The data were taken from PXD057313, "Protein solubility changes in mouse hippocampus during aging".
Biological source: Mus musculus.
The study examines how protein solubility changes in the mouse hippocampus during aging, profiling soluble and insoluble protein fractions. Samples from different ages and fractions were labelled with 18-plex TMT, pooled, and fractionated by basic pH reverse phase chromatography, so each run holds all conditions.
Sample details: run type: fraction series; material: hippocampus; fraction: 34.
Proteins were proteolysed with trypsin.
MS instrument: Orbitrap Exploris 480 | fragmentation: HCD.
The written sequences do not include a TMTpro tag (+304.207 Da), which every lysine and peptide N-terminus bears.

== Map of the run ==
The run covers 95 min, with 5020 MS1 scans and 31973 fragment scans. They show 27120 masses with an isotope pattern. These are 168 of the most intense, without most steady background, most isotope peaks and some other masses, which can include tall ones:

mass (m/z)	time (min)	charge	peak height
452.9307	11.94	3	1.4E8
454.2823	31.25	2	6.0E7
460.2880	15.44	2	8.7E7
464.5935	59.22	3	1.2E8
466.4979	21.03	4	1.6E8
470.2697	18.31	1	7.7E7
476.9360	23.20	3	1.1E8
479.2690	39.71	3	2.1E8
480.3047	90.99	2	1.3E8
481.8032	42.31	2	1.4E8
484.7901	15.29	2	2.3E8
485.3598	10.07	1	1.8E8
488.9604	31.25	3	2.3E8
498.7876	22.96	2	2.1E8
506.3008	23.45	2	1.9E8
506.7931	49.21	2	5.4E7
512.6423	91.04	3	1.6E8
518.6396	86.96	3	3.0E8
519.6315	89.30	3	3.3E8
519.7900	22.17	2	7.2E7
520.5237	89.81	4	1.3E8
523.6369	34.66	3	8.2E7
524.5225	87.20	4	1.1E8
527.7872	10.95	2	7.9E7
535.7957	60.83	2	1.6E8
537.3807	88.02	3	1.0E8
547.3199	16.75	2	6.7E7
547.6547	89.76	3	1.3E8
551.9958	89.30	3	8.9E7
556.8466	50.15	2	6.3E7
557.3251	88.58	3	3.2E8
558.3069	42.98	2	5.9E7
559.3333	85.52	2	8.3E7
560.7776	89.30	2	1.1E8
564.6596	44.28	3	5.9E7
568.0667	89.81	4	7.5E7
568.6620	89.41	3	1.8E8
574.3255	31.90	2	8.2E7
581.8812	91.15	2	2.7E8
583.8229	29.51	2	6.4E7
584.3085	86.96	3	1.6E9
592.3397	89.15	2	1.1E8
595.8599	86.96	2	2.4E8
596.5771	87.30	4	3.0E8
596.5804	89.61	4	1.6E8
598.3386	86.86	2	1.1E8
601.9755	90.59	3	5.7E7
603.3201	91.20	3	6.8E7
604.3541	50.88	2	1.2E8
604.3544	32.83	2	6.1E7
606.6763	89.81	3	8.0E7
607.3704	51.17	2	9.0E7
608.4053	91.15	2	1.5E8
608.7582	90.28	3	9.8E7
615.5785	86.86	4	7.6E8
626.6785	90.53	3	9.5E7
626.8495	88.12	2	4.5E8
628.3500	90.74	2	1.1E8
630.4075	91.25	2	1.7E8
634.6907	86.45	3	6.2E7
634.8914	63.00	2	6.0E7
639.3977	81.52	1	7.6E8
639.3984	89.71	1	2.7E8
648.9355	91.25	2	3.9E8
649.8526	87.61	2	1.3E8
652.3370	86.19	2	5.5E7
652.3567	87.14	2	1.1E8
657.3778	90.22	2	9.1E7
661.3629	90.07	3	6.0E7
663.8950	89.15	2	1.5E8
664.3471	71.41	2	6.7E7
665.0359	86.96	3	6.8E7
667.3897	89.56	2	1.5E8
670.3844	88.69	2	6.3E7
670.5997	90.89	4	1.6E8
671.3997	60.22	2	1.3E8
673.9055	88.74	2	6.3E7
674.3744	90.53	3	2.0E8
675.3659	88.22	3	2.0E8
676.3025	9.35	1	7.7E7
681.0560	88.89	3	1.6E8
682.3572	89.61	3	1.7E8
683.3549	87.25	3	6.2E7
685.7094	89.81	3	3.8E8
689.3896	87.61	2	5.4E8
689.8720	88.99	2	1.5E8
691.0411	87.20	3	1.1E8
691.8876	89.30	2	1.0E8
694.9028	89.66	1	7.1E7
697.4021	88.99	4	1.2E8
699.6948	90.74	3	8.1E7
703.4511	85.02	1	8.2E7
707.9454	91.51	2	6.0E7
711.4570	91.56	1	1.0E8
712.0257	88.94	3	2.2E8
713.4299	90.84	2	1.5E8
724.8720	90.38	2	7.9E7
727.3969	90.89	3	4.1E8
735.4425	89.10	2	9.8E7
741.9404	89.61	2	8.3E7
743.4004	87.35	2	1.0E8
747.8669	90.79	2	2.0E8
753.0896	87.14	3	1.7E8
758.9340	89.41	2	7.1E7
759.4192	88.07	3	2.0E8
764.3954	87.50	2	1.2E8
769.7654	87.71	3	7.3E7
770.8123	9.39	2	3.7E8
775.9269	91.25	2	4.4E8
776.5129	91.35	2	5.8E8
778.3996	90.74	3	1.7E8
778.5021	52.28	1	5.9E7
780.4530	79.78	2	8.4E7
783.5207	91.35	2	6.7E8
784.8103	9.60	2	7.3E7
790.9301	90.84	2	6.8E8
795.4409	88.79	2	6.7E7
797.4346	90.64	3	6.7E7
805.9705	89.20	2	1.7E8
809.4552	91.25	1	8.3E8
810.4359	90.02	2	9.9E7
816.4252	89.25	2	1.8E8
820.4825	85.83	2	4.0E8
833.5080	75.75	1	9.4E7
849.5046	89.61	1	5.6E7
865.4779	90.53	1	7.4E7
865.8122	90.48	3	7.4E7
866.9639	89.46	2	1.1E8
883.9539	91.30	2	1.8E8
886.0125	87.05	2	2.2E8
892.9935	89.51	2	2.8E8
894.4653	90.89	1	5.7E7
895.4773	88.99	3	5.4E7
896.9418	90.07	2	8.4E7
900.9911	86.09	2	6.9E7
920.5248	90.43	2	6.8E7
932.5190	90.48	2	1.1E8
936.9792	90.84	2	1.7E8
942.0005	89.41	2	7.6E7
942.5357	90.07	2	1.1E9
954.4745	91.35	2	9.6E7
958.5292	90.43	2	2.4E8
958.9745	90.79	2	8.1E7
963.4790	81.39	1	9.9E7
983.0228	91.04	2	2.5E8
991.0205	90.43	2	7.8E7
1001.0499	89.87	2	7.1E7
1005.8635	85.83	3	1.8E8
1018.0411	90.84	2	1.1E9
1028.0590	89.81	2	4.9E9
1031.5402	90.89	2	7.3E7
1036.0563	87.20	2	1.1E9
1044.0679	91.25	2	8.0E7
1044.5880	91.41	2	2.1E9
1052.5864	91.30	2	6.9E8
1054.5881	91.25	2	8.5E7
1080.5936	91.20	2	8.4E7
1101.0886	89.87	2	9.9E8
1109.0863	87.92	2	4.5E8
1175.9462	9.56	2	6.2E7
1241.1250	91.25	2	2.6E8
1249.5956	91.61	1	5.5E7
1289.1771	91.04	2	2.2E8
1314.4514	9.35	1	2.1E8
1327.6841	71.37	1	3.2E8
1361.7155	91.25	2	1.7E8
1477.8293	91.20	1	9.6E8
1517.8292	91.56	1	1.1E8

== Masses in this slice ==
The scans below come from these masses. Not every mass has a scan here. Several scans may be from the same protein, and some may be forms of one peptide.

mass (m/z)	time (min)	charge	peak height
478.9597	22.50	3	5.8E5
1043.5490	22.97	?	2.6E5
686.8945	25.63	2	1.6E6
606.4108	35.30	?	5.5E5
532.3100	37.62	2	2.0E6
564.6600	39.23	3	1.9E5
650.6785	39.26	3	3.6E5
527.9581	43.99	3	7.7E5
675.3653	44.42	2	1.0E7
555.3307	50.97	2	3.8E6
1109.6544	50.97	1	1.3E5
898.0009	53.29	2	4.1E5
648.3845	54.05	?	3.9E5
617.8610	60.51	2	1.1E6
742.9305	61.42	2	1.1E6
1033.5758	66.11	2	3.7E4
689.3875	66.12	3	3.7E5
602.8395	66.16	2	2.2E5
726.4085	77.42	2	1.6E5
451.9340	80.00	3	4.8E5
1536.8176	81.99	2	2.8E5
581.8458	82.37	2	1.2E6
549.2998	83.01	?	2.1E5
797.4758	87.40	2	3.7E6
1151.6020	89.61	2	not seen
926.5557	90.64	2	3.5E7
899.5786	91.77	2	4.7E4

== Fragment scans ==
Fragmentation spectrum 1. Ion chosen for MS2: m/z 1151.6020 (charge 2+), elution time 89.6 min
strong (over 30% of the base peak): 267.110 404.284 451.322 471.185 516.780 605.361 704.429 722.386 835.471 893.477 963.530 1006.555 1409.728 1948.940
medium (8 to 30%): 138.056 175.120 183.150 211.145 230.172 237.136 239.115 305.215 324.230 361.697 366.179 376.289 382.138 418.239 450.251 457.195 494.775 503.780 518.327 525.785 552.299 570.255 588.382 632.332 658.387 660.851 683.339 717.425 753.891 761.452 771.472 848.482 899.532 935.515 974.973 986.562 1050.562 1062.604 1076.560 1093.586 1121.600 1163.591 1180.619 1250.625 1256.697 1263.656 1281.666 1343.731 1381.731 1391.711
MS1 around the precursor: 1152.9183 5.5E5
What each peak is: 471.185 is y4+; 570.255 is y5+ +V; 683.339 is y6+ +L; 893.477 is y8+ +PL; 404.284 is b1+ +V; 518.327 is b2+ +N; 605.361 is b3+ +S; 704.429 is b4+ +V; 761.452 is b5+ +G; 848.482 is b6+ +S; 935.515 is b7+ +S; 1006.555 is b8+ +A; 1093.586 is b9+ +S; 1180.619 is b10+ +S; 1281.666 is b11+ +T; 1409.728 is b12+ +Q; 1076.560 is b9-NH3+; 1163.591 is b10-NH3+; 1263.656 is b11-H2O+; 1391.711 is b12-H2O+; 376.289 is a1+; 1381.731 is a12+; 183.150 is internal PL-CO; 211.145 is internal PL; 237.136 is internal VH; 239.115 is internal HE-CO; 267.110 is internal HE; 324.230 is internal PLL; 366.179 is internal VHE; 382.138 is internal HED; 305.215 is cleaved tag
Best candidate: VNSVGSSASSTQPLLVHEDA
Confidence: 0.99

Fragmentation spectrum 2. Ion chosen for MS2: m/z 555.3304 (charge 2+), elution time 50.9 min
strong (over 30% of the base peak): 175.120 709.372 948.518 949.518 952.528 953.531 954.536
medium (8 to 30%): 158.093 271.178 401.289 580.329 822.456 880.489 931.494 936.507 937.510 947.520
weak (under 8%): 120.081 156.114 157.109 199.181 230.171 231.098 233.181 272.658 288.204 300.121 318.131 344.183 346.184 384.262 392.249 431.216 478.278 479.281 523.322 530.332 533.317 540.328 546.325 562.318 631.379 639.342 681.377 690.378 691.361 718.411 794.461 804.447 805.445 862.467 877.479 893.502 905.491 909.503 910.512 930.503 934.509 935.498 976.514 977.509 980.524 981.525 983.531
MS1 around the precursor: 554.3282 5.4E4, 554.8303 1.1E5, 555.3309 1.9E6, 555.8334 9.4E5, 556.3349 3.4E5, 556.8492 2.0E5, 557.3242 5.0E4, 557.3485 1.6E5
What each peak is: 175.120 is y1+ +R; 288.204 is y2+ +L; 401.289 is y3+ +L; 530.332 is y4+ +E; 631.379 is y5+ +T; 718.411 is y6+ +S; 392.249 is b1+ +S; 479.281 is b2+ +S; 580.329 is b3+ +T; 709.372 is b4+ +E; 822.456 is b5+ +L; 157.109 is y1-H2O+; 158.093 is y1-NH3+; 271.178 is y2-NH3+; 384.262 is y3-NH3+; 562.318 is b3-H2O+; 691.361 is b4-H2O+; 804.447 is b5-H2O+; 681.377 is a4+; 794.461 is a5+; 546.325 is parent-H2O++; 300.121 is internal STE-H2O; 318.131 is internal STE; 344.183 is internal TEL; 431.216 is internal STEL
Best candidate: SSTELLR
Confidence: 0.99

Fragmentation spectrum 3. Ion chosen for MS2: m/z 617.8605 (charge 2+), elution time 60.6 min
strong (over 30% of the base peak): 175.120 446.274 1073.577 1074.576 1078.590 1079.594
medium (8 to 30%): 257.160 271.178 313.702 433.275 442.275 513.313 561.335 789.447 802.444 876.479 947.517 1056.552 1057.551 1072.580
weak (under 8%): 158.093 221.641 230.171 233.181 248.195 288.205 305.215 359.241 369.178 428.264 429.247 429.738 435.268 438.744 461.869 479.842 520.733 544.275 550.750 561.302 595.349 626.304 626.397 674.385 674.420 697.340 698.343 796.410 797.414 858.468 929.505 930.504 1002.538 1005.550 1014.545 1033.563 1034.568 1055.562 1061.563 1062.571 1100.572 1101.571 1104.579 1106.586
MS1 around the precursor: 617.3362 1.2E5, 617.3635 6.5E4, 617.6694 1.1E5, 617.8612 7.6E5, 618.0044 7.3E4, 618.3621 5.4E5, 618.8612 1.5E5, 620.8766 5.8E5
What each peak is: 175.120 is y1+ +R; 288.205 is y2+ +L; 359.241 is y3+ +A; 446.274 is y4+ +S; 561.302 is y5+ +D; 674.385 is y6+ +L; 802.444 is y7+ +Q; 433.275 is b1+ +Q; 561.335 is b2+ +Q; 674.420 is b3+ +L; 789.447 is b4+ +D; 876.479 is b5+ +S; 947.517 is b6+ +A; 158.093 is y1-NH3+; 271.178 is y2-NH3+; 428.264 is y4-H2O+; 429.247 is y4-NH3+; 544.275 is y5-NH3+; 858.468 is b5-H2O+; 929.505 is b6-H2O+; 305.215 is cleaved tag; 930.504 is b6-H2O+ iso1
Best candidate: QQLDSALR
Confidence: 0.99

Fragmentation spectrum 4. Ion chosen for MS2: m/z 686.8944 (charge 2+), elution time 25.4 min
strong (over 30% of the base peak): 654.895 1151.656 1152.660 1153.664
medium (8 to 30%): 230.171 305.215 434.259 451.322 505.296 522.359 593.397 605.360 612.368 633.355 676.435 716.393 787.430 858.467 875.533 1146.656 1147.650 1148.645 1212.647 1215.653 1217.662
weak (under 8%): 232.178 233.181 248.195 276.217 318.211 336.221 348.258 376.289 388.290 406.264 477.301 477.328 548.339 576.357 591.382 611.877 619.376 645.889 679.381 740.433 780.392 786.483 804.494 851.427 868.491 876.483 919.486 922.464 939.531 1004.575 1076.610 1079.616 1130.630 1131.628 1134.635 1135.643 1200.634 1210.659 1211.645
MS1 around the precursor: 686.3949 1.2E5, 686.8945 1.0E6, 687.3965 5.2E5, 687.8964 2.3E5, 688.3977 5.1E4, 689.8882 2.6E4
What each peak is: 451.322 is y1+ +K; 522.359 is y2+ +A; 593.397 is y3+ +A; 740.433 is y4+ +M[+15.9949]; 868.491 is y5+ +Q; 939.531 is y6+ +A; 434.259 is b1+ +E; 505.296 is b2+ +A; 633.355 is b3+ +Q; 780.392 is b4+ +M[+15.9949]; 851.427 is b5+ +A; 922.464 is b6+ +A; 676.435 is y4-CH4SO+; 804.494 is y5-CH4SO+; 875.533 is y6-CH4SO+; 716.393 is b4-CH4SO+; 787.430 is b5-CH4SO+; 858.467 is b6-CH4SO+; 406.264 is a1+; 477.301 is a2+; 605.360 is a3+; 654.895 is parent-CH4SO++; 305.215 is cleaved tag
Best candidate: EAQM[+15.9949]AAK
Confidence: 0.99

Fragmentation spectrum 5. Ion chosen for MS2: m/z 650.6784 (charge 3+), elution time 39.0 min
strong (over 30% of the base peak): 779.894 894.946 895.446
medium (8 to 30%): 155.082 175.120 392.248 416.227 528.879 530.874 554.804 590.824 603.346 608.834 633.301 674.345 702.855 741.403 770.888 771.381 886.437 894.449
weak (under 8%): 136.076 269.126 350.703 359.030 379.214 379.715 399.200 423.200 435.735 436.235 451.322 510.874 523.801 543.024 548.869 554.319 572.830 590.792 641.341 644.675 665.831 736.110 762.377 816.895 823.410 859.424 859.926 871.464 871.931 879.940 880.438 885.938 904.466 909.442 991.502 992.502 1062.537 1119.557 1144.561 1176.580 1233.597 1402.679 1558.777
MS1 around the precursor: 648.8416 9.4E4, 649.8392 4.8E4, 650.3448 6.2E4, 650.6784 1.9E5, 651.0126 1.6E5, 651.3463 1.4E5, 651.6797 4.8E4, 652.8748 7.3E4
What each peak is: 175.120 is y1+ +R; 416.227 is y4+ +PSG; 379.715 is y7++ +SVR; 674.345 is y14++; 702.855 is y15++ +G; 1558.777 is y17+ +PG; 779.894 is y17++; 392.248 is b1+ +S; 603.346 is b4+ +PGG; 871.464 is b8+; 399.200 is y4-NH3+; 554.319 is y5-H2O+; 741.403 is y7-NH3+; 904.466 is y8-NH3+; 991.502 is y9-NH3+; 1062.537 is y10-NH3+; 1119.557 is y11-NH3+; 1176.580 is y12-NH3+; 1233.597 is y13-NH3+; 665.831 is y14-NH3++; 770.888 is y17-H2O++; 771.381 is y17-NH3++; 879.940 is b17-NH3++; 644.675 is parent-H2O+++; 155.082 is internal PG; 269.126 is internal GGPG; 423.200 is internal PGGPGG; 136.076 is Imm-Y; 880.438 is b17-NH3++ iso1; 992.502 is y9-NH3+ iso1
Best candidate: SPGGPGGGASYSVRPSGR
Confidence: 0.90

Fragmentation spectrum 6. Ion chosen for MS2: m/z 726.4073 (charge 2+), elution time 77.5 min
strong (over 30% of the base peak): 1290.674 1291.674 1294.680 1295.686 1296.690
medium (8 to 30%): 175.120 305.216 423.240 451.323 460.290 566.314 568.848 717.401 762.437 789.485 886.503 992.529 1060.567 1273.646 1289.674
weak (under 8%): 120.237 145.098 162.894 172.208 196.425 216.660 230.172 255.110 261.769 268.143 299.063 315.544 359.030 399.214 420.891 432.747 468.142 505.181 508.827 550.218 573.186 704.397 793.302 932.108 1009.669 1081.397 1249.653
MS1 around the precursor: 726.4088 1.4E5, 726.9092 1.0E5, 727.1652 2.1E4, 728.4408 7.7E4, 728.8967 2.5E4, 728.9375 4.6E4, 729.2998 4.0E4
What each peak is: 175.120 is y1+ +R; 460.290 is y4+ +LTA; 886.503 is y8+; 1060.567 is y10+ +SS; 566.314 is b3+ +SSS; 762.437 is b5+ +PV; 992.529 is b7+ +TE; 717.401 is parent-H2O++; 305.216 is cleaved tag
Best candidate: SSSPVTELTAR
Confidence: 0.98

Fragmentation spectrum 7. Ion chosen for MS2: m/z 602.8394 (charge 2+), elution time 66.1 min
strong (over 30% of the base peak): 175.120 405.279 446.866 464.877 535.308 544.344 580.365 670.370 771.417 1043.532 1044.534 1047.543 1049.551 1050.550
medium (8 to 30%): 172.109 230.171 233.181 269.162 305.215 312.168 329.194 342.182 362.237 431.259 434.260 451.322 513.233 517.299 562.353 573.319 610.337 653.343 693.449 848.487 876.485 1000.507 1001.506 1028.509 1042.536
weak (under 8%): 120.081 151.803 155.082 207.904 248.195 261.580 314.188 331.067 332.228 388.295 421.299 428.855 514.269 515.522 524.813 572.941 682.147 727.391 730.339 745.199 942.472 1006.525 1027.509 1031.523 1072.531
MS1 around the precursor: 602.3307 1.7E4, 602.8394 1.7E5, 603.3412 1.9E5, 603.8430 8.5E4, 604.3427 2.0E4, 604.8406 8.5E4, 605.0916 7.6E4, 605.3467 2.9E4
What each peak is: 175.120 is y1+ +R; 329.194 is y3+ +PG; 573.319 is y5+ +PF; 670.370 is y6+ +P; 771.417 is y7+ +T; 434.260 is b1+ +E; 535.308 is b2+ +T; 876.485 is b5+ +PPF; 312.168 is y3-NH3+; 653.343 is y6-NH3+; 517.299 is b2-H2O+; 848.487 is a5+; 342.182 is internal PPF; 120.081 is Imm-F; 305.215 is cleaved tag
Best candidate: ETPPFPGR
Confidence: 0.95

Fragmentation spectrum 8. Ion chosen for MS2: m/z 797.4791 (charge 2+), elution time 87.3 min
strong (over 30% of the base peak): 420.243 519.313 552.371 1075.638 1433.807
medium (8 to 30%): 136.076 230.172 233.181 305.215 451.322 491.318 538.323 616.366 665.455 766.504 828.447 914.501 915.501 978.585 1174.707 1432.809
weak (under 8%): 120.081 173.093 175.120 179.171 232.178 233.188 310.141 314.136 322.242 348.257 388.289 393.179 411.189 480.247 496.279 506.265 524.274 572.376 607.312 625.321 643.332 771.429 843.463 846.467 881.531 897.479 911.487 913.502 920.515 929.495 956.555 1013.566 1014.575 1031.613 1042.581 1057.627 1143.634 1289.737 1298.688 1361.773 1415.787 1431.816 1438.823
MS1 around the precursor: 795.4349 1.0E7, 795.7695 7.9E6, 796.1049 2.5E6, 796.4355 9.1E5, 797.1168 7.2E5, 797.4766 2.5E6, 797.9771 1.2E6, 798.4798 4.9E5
What each peak is: 451.322 is y1+ +K; 552.371 is y2+ +T; 665.455 is y3+ +I; 766.504 is y4+ +T; 881.531 is y5+ +D; 978.585 is y6+ +P; 1075.638 is y7+ +P; 538.323 is y7++; 1174.707 is y8+ +V; 420.243 is b1+ +D; 519.313 is b2+ +V; 616.366 is b3+ +P; 828.447 is b5+ +PD; 929.495 is b6+ +T; 1042.581 is b7+ +I; 1143.634 is b8+ +T; 1057.627 is y7-H2O+; 911.487 is b6-H2O+; 491.318 is a2+; 310.141 is internal PPD; 314.136 is internal PDT; 411.189 is internal PPDT; 524.274 is internal PPDTI; 625.321 is internal PPDTIT; 305.215 is cleaved tag
Best candidate: DVPPDTITK
Confidence: 0.99

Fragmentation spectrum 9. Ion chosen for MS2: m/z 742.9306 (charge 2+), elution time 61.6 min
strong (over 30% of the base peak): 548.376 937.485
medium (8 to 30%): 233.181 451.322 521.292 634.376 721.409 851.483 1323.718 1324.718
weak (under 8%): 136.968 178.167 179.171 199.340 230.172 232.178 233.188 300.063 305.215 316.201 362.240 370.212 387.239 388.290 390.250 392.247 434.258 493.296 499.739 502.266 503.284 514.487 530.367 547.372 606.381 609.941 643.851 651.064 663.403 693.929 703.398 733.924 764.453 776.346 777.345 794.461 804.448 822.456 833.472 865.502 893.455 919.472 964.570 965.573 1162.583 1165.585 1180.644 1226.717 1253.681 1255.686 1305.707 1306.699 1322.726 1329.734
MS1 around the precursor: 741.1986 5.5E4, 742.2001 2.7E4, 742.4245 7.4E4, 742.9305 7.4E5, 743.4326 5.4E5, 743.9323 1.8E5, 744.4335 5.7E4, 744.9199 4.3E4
What each peak is: 451.322 is y1+ +K; 548.376 is y2+ +P; 663.403 is y3+ +D; 764.453 is y4+ +T; 851.483 is y5+ +S; 964.570 is y6+ +I; 392.247 is b1+ +S; 521.292 is b2+ +E; 634.376 is b3+ +I; 721.409 is b4+ +S; 822.456 is b5+ +T; 937.485 is b6+ +D; 530.367 is y2-H2O+; 833.472 is y5-H2O+; 503.284 is b2-H2O+; 703.398 is b4-H2O+; 804.448 is b5-H2O+; 919.472 is b6-H2O+; 493.296 is a2+; 606.381 is a3+; 794.461 is a5+; 733.924 is parent-H2O++; 305.215 is cleaved tag
Best candidate: SEISTDPK
Confidence: 0.99

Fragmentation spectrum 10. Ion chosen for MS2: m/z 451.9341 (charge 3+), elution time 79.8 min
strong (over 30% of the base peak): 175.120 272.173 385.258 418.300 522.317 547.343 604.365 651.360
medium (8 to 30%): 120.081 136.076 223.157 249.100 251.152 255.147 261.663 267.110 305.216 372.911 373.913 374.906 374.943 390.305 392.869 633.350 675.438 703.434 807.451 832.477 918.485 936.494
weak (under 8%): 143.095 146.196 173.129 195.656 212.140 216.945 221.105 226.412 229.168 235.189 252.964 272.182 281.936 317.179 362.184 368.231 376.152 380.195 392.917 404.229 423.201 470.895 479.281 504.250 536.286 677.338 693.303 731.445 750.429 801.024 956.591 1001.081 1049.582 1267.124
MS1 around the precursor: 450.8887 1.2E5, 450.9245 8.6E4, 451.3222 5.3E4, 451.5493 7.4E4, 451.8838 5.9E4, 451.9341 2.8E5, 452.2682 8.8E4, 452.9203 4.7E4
What each peak is: 175.120 is y1+ +R; 272.173 is y2+ +P; 385.258 is y3+ +L; 522.317 is y4+ +H; 261.663 is y4++; 651.360 is y5+ +E; 750.429 is y6+ +V; 807.451 is y7+ +G; 404.229 is y7++; 936.494 is y8+ +E; 418.300 is b1+ +I; 547.343 is b2+ +E; 604.365 is b3+ +G; 703.434 is b4+ +V; 832.477 is b5+ +E; 255.147 is y2-NH3+; 368.231 is y3-NH3+; 633.350 is y5-H2O+; 317.179 is y5-H2O++; 918.485 is y8-H2O+; 390.305 is a1+; 675.438 is a4+; 223.157 is internal HL-CO; 249.100 is internal EH-H2O; 251.152 is internal HL; 267.110 is internal EH; 362.184 is internal EHL-H2O; 380.195 is internal EHL; 423.201 is internal GVEH; 305.216 is cleaved tag
Best candidate: IEGVEHLPR
Confidence: 0.99

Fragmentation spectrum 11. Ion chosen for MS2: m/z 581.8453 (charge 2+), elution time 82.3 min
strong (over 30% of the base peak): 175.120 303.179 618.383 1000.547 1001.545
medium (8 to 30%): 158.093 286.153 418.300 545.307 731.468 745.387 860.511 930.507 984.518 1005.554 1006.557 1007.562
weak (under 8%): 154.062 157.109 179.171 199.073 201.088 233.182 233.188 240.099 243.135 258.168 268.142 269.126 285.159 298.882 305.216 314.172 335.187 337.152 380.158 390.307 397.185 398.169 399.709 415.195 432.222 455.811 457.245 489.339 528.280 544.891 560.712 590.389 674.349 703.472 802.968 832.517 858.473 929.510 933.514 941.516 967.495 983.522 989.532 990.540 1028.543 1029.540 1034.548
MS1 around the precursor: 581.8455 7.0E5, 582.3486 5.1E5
What each peak is: 175.120 is y1+ +R; 303.179 is y2+ +Q; 432.222 is y3+ +E; 545.307 is y4+ +L; 674.349 is y5+ +E; 745.387 is y6+ +A; 418.300 is b1+ +L; 489.339 is b2+ +A; 618.383 is b3+ +E; 731.468 is b4+ +L; 860.511 is b5+ +E; 157.109 is y1-H2O+; 158.093 is y1-NH3+; 286.153 is y2-NH3+; 415.195 is y3-NH3+; 528.280 is y4-NH3+; 390.307 is a1+; 590.389 is a3+; 703.472 is a4+; 832.517 is a5+; 201.088 is internal AE; 243.135 is internal EL; 314.172 is internal AEL; 305.216 is cleaved tag
Best candidate: LAELEQR
Confidence: 0.99

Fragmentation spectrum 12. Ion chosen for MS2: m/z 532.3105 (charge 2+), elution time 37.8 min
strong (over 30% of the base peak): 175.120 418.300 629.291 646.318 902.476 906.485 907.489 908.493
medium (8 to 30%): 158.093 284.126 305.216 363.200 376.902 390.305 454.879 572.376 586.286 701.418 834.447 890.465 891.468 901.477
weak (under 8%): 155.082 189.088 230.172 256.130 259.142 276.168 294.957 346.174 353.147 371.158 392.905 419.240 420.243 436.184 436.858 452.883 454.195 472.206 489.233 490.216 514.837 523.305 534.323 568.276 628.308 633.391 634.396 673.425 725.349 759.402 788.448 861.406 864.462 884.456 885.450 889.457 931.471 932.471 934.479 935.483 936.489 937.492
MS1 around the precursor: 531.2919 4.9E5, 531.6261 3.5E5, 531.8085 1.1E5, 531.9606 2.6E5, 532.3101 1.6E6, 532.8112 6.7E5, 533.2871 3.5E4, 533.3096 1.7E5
What each peak is: 175.120 is y1+ +R; 276.168 is y2+ +T; 363.200 is y3+ +S; 646.318 is y6+ +PGE; 418.300 is b1+ +L; 572.376 is b3+ +PG; 701.418 is b4+ +E; 788.448 is b5+ +S; 158.093 is y1-NH3+; 259.142 is y2-NH3+; 346.174 is y3-NH3+; 628.308 is y6-H2O+; 629.291 is y6-NH3+; 390.305 is a1+; 673.425 is a4+; 523.305 is parent-H2O++; 284.126 is internal PGE; 371.158 is internal PGES; 472.206 is internal PGEST; 305.216 is cleaved tag
Best candidate: LPGESTR
Confidence: 0.98

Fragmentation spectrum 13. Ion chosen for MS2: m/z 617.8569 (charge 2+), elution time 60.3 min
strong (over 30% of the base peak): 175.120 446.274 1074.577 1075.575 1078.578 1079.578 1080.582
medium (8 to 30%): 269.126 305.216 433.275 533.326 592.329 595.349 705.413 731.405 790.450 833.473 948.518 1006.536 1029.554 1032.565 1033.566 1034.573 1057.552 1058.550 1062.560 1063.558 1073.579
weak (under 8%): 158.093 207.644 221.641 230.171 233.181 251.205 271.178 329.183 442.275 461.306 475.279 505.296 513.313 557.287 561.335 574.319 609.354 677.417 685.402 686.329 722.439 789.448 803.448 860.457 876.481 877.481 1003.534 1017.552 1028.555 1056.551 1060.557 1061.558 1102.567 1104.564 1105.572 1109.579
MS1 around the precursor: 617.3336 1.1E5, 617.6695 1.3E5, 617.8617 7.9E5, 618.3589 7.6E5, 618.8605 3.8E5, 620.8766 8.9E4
Same precursor as scan 3 and at about the same time. Shared peaks include scan 3's b1+, b2+, b4+, b5+, y1+ and y4+.
What each peak is: 175.120 is y1+ +R; 446.274 is y4+ +SAL; 433.275 is b1+ +Q; 561.335 is b2+ +Q; 789.448 is b4+ +LD; 876.481 is b5+ +S; 158.093 is y1-NH3+; 271.178 is y2-NH3+; 329.183 is y6-NH3++; 305.216 is cleaved tag
Best candidate: QQLDSALR
Confidence: 0.90

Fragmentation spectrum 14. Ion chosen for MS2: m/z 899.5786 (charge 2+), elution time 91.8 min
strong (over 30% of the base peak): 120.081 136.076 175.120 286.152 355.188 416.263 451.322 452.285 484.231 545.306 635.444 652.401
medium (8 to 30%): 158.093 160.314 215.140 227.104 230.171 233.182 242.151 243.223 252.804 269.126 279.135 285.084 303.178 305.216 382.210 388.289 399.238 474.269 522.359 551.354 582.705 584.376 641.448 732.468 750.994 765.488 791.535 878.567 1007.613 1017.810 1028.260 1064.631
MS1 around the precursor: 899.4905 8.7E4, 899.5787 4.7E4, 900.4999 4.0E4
What each peak is: 451.322 is y1+ +K; 522.359 is y2+ +A; 635.444 is y3+ +L; 791.535 is y5+ +GV; 452.285 is b1+ +F; 551.354 is b2+ +V; 652.401 is b3+ +T; 765.488 is b4+ +I; 878.567 is b5+ +L; 1007.613 is b6+ +E; 1064.631 is b7+ +G; 120.081 is Imm-F; 305.216 is cleaved tag
Best candidate: FVTILEGVLAK
Confidence: 0.99

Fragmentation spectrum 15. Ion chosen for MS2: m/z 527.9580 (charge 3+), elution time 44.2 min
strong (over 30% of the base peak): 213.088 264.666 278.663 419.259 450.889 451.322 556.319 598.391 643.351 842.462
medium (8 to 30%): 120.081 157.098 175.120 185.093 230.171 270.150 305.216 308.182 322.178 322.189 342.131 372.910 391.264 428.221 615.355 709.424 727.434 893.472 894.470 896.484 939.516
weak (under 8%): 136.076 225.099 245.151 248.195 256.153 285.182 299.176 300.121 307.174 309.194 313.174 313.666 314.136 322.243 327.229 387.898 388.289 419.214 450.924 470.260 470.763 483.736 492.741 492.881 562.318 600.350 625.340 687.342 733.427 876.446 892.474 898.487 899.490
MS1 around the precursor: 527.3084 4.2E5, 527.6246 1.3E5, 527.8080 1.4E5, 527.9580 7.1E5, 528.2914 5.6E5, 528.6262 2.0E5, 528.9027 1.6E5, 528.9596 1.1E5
What each peak is: 451.322 is y1+ +K; 598.391 is y2+ +F; 727.434 is y3+ +E; 842.462 is y4+ +D; 939.516 is y5+ +P; 470.260 is y5++; 419.259 is b1+ +N; 556.319 is b2+ +H; 278.663 is b2++; 643.351 is b3+ +S; 322.178 is b3++; 428.221 is b5++ +PD; 492.741 is b6++ +E; 709.424 is y3-H2O+; 270.150 is b2-NH3++; 625.340 is b3-H2O+; 313.174 is b3-H2O++; 313.666 is b3-NH3++; 419.214 is b5-H2O++; 483.736 is b6-H2O++; 391.264 is a1+; 615.355 is a3+; 157.098 is internal SP-CO; 185.093 is internal SP; 213.088 is internal PD; 225.099 is internal HS; 300.121 is internal SPD; 342.131 is internal PDE; 120.081 is Imm-F; 305.216 is cleaved tag; 470.763 is y5++ iso1
Best candidate: NHSPDEFK
Confidence: 0.99

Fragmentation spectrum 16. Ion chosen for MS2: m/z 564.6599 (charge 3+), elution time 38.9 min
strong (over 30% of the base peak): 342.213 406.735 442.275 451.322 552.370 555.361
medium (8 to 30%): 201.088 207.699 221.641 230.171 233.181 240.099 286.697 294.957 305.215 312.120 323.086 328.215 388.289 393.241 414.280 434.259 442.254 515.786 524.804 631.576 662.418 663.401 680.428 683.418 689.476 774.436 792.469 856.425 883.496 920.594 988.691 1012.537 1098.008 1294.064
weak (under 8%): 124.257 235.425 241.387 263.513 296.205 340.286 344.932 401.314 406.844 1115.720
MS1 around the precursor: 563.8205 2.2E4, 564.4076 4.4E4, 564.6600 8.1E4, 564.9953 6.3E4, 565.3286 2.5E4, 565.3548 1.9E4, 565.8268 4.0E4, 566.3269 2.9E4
What each peak is: 451.322 is y1+ +K; 552.370 is y2+ +T; 680.428 is y3+ +Q; 442.275 is b1+ +H; 221.641 is b1++; 555.361 is b2+ +L; 683.418 is b3+ +Q; 342.213 is b3++; 406.735 is b4++ +E; 883.496 is b5+ +A; 442.254 is b5++; 1012.537 is b6+ +E; 662.418 is y3-H2O+; 663.401 is y3-NH3+; 414.280 is a1+; 201.088 is internal EA; 305.215 is cleaved tag
Best candidate: HLQEAEQTK
Confidence: 0.99

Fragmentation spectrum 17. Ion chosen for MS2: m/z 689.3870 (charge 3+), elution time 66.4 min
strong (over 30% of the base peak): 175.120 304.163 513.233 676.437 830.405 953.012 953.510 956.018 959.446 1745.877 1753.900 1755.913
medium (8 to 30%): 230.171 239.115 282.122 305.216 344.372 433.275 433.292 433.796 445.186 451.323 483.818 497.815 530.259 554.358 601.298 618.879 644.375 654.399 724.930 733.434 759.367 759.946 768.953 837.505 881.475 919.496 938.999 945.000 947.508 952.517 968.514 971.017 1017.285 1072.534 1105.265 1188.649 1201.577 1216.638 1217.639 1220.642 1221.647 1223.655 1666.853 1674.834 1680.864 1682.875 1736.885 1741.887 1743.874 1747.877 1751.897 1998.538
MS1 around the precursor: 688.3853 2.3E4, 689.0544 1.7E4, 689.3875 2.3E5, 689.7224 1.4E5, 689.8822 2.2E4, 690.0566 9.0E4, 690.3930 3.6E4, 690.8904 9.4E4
What each peak is: 175.120 is y1+ +R; 304.163 is y2+ +E; 530.259 is y4+ +PE; 601.298 is y5+ +A; 759.367 is y7+ +AS; 830.405 is y8+ +A; 959.446 is y9+ +E; 1072.534 is y10+ +L; 1201.577 is y11+ +E; 433.275 is b1+ +Q; 433.292 is b2++ +K; 497.815 is b3++ +E; 554.358 is b4++ +L; 618.879 is b5++ +E; 654.399 is b6++ +A; 733.434 is b8++ +AS; 768.953 is b9++ +A; 513.233 is y4-NH3+; 759.946 is b9-H2O++; 305.216 is cleaved tag; 433.796 is b2++ iso1
Best candidate: QKELEAASAPEER
Confidence: 0.99

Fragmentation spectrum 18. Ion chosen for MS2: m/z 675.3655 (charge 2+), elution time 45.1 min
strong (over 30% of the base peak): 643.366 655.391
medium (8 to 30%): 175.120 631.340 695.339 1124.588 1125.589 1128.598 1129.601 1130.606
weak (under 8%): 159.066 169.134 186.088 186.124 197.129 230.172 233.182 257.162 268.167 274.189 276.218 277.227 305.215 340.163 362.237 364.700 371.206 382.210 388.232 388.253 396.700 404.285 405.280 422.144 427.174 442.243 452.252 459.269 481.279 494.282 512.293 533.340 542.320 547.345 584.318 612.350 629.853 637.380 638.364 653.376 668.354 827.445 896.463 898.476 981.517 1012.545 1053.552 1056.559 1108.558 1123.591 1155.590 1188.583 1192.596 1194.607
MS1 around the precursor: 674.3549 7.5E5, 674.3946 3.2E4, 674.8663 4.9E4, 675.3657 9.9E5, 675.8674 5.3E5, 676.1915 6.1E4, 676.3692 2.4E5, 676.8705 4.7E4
What each peak is: 175.120 is y1+ +R; 274.189 is y2+ +V; 388.232 is y3+ +N; 459.269 is y4+ +A; 655.391 is y6+ +PV; 827.445 is y8+ +GD; 898.476 is y9+ +A; 452.252 is b1+ +M[+15.9949]; 695.339 is b4+ +AGD; 257.162 is y2-NH3+; 371.206 is y3-NH3+; 442.243 is y4-NH3+; 638.364 is y6-NH3+; 631.340 is b4-CH4SO+; 1012.545 is b8-CH4SO+; 643.366 is parent-CH4SO++; 268.167 is internal PVA; 382.210 is internal PVAN; 481.279 is internal PVANV; 305.215 is cleaved tag
Best candidate: M[+15.9949]AGDPVANVR
Confidence: 0.99

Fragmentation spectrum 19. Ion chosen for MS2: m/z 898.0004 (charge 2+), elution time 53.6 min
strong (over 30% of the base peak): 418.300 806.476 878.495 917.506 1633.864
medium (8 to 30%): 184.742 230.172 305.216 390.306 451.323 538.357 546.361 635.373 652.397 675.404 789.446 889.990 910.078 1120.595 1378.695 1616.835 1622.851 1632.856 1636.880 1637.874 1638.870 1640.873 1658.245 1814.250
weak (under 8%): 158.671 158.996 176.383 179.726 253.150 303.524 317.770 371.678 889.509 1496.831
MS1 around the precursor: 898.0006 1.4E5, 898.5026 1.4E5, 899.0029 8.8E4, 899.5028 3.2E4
What each peak is: 451.323 is y1+ +K; 538.357 is y2+ +S; 652.397 is y3+ +N; 878.495 is y5+ +PE; 1120.595 is y7+ +NQ; 418.300 is b1+ +I; 546.361 is b2+ +Q; 675.404 is b3+ +E; 789.446 is b4+ +N; 917.506 is b5+ +Q; 635.373 is y3-NH3+; 390.306 is a1+; 889.509 is a5+; 305.216 is cleaved tag
Best candidate: IQENQPENSK
Confidence: 0.99

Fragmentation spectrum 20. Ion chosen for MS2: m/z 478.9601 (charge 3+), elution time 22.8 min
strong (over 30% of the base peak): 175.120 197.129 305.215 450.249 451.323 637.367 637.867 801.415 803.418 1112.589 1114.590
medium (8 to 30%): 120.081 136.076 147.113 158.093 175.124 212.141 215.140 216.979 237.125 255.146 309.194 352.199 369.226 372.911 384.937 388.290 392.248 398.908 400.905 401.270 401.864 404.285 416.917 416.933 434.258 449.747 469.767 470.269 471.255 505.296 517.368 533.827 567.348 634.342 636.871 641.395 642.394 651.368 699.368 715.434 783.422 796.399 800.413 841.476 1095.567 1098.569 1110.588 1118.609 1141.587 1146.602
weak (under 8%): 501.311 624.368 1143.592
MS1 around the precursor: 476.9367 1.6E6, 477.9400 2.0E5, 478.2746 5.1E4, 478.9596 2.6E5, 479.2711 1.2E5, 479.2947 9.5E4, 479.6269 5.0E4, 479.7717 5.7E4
What each peak is: 175.120 is y1+ +R; 369.226 is y3+ +PP; 401.270 is y4++ +K; 501.311 is y6++ +AE; 434.258 is b1+ +E; 505.296 is b2+ +A; 634.342 is b3+ +E; 533.827 is b4++ +K; 158.093 is y1-NH3+; 255.146 is y2-NH3+; 352.199 is y3-NH3+; 305.215 is cleaved tag
Best candidate: EAEKPPR
Confidence: 0.98

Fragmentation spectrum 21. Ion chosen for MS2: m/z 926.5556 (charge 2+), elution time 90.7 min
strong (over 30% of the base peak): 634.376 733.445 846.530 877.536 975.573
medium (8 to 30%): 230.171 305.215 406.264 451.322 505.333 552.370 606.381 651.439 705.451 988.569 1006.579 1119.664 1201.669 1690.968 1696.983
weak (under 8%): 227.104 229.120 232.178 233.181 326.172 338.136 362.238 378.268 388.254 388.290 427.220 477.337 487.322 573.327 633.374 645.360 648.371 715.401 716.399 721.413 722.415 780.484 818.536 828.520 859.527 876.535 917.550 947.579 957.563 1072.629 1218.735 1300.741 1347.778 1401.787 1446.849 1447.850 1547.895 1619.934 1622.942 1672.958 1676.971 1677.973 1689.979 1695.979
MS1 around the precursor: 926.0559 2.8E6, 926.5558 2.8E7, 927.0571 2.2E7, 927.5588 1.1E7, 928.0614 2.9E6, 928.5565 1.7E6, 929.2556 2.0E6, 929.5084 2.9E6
What each peak is: 451.322 is y1+ +K; 552.370 is y2+ +T; 651.439 is y3+ +V; 780.484 is y4+ +E; 877.536 is y5+ +P; 1006.579 is y6+ +E; 1119.664 is y7+ +L; 1218.735 is y8+ +V; 1347.778 is y9+ +E; 1446.849 is y10+ +V; 406.264 is b1+ +T; 505.333 is b2+ +V; 634.376 is b3+ +E; 733.445 is b4+ +V; 846.530 is b5+ +L; 975.573 is b6+ +E; 1072.629 is b7+ +P; 1201.669 is b8+ +E; 1300.741 is b9+ +V; 1401.787 is b10+ +T; 859.527 is y5-H2O+; 988.569 is y6-H2O+; 487.322 is b2-H2O+; 828.520 is b5-H2O+; 957.563 is b6-H2O+; 378.268 is a1+; 477.337 is a2+; 606.381 is a3+; 705.451 is a4+; 818.536 is a5+; 947.579 is a6+; 917.550 is parent-H2O++; 227.104 is internal EP; 229.120 is internal VE; 326.172 is internal PEV; 427.220 is internal PEVT; 305.215 is cleaved tag; 1447.850 is y10+ iso1
Best candidate: TVEVLEPEVTK
Confidence: 0.99

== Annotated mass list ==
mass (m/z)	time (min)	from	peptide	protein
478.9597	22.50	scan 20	EAEKPPR	Shank3
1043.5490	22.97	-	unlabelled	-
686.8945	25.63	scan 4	EAQM[+15.9949]AAK	Stmn1
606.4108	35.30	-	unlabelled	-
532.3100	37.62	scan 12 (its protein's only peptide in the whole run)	LPGESTR	Sdr39u1 (rests on one peptide)
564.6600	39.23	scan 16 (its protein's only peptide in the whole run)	HLQEAEQTK	Ipo9 (rests on one peptide)
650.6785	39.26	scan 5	SPGGPGGGASYSVRPSGR	Shank3
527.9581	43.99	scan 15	NHSPDEFK	Mecr
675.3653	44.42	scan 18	M[+15.9949]AGDPVANVR	Ppp2r1a
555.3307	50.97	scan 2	SSTELLR	Mecr
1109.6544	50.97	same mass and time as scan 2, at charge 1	SSTELLR	Mecr
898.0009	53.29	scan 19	IQENQPENSK	Dst
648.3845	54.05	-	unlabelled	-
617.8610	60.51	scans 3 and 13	QQLDSALR	Dst
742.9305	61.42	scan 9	SEISTDPK	Srrm2
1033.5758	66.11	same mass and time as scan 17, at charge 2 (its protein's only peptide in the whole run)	QKELEAASAPEER	Eif4g3 (rests on one peptide)
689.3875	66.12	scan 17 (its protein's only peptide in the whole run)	QKELEAASAPEER	Eif4g3 (rests on one peptide)
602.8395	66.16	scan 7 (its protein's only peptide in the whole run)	ETPPFPGR	Lrrc49 (rests on one peptide)
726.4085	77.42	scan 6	SSSPVTELTAR	Srrm2
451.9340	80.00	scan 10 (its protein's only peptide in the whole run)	IEGVEHLPR	Ercc4 (rests on one peptide)
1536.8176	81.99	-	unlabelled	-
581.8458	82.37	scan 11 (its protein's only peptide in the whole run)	LAELEQR	Vamp5 (rests on one peptide)
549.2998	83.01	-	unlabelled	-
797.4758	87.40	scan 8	DVPPDTITK	Lrrc7
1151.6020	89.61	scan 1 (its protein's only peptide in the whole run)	VNSVGSSASSTQPLLVHEDA	Kit (rests on one peptide)
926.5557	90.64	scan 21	TVEVLEPEVTK	Cyfip2 (or a close relative)
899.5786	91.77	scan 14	FVTILEGVLAK	Cadps

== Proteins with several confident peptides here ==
- Scans 2 and 15: 2 peptides of Enoyl-[acyl-carrier-protein] reductase, mitochondrial (Mecr, Q9DCS3). These scans cover residues 268-274 and 318-325 of its 373 residues.
- Scans 3, 13 and 19: 2 peptides of Dystonin (Dst, Q91ZU6). These scans cover residues 1315-1324 and 6301-6308 of its 7393 residues.
- Scans 5 and 20: 2 peptides of SH3 and multiple ankyrin repeat domains protein 3 (Shank3, Q4ACU6). These scans cover residues 1177-1183 and 1551-1568 of its 1730 residues.
- Scans 6 and 9: 2 peptides of Serine/arginine repetitive matrix protein 2 (Srrm2, Q8BTI8). These scans cover residues 1066-1076 and 1084-1091 of its 2703 residues.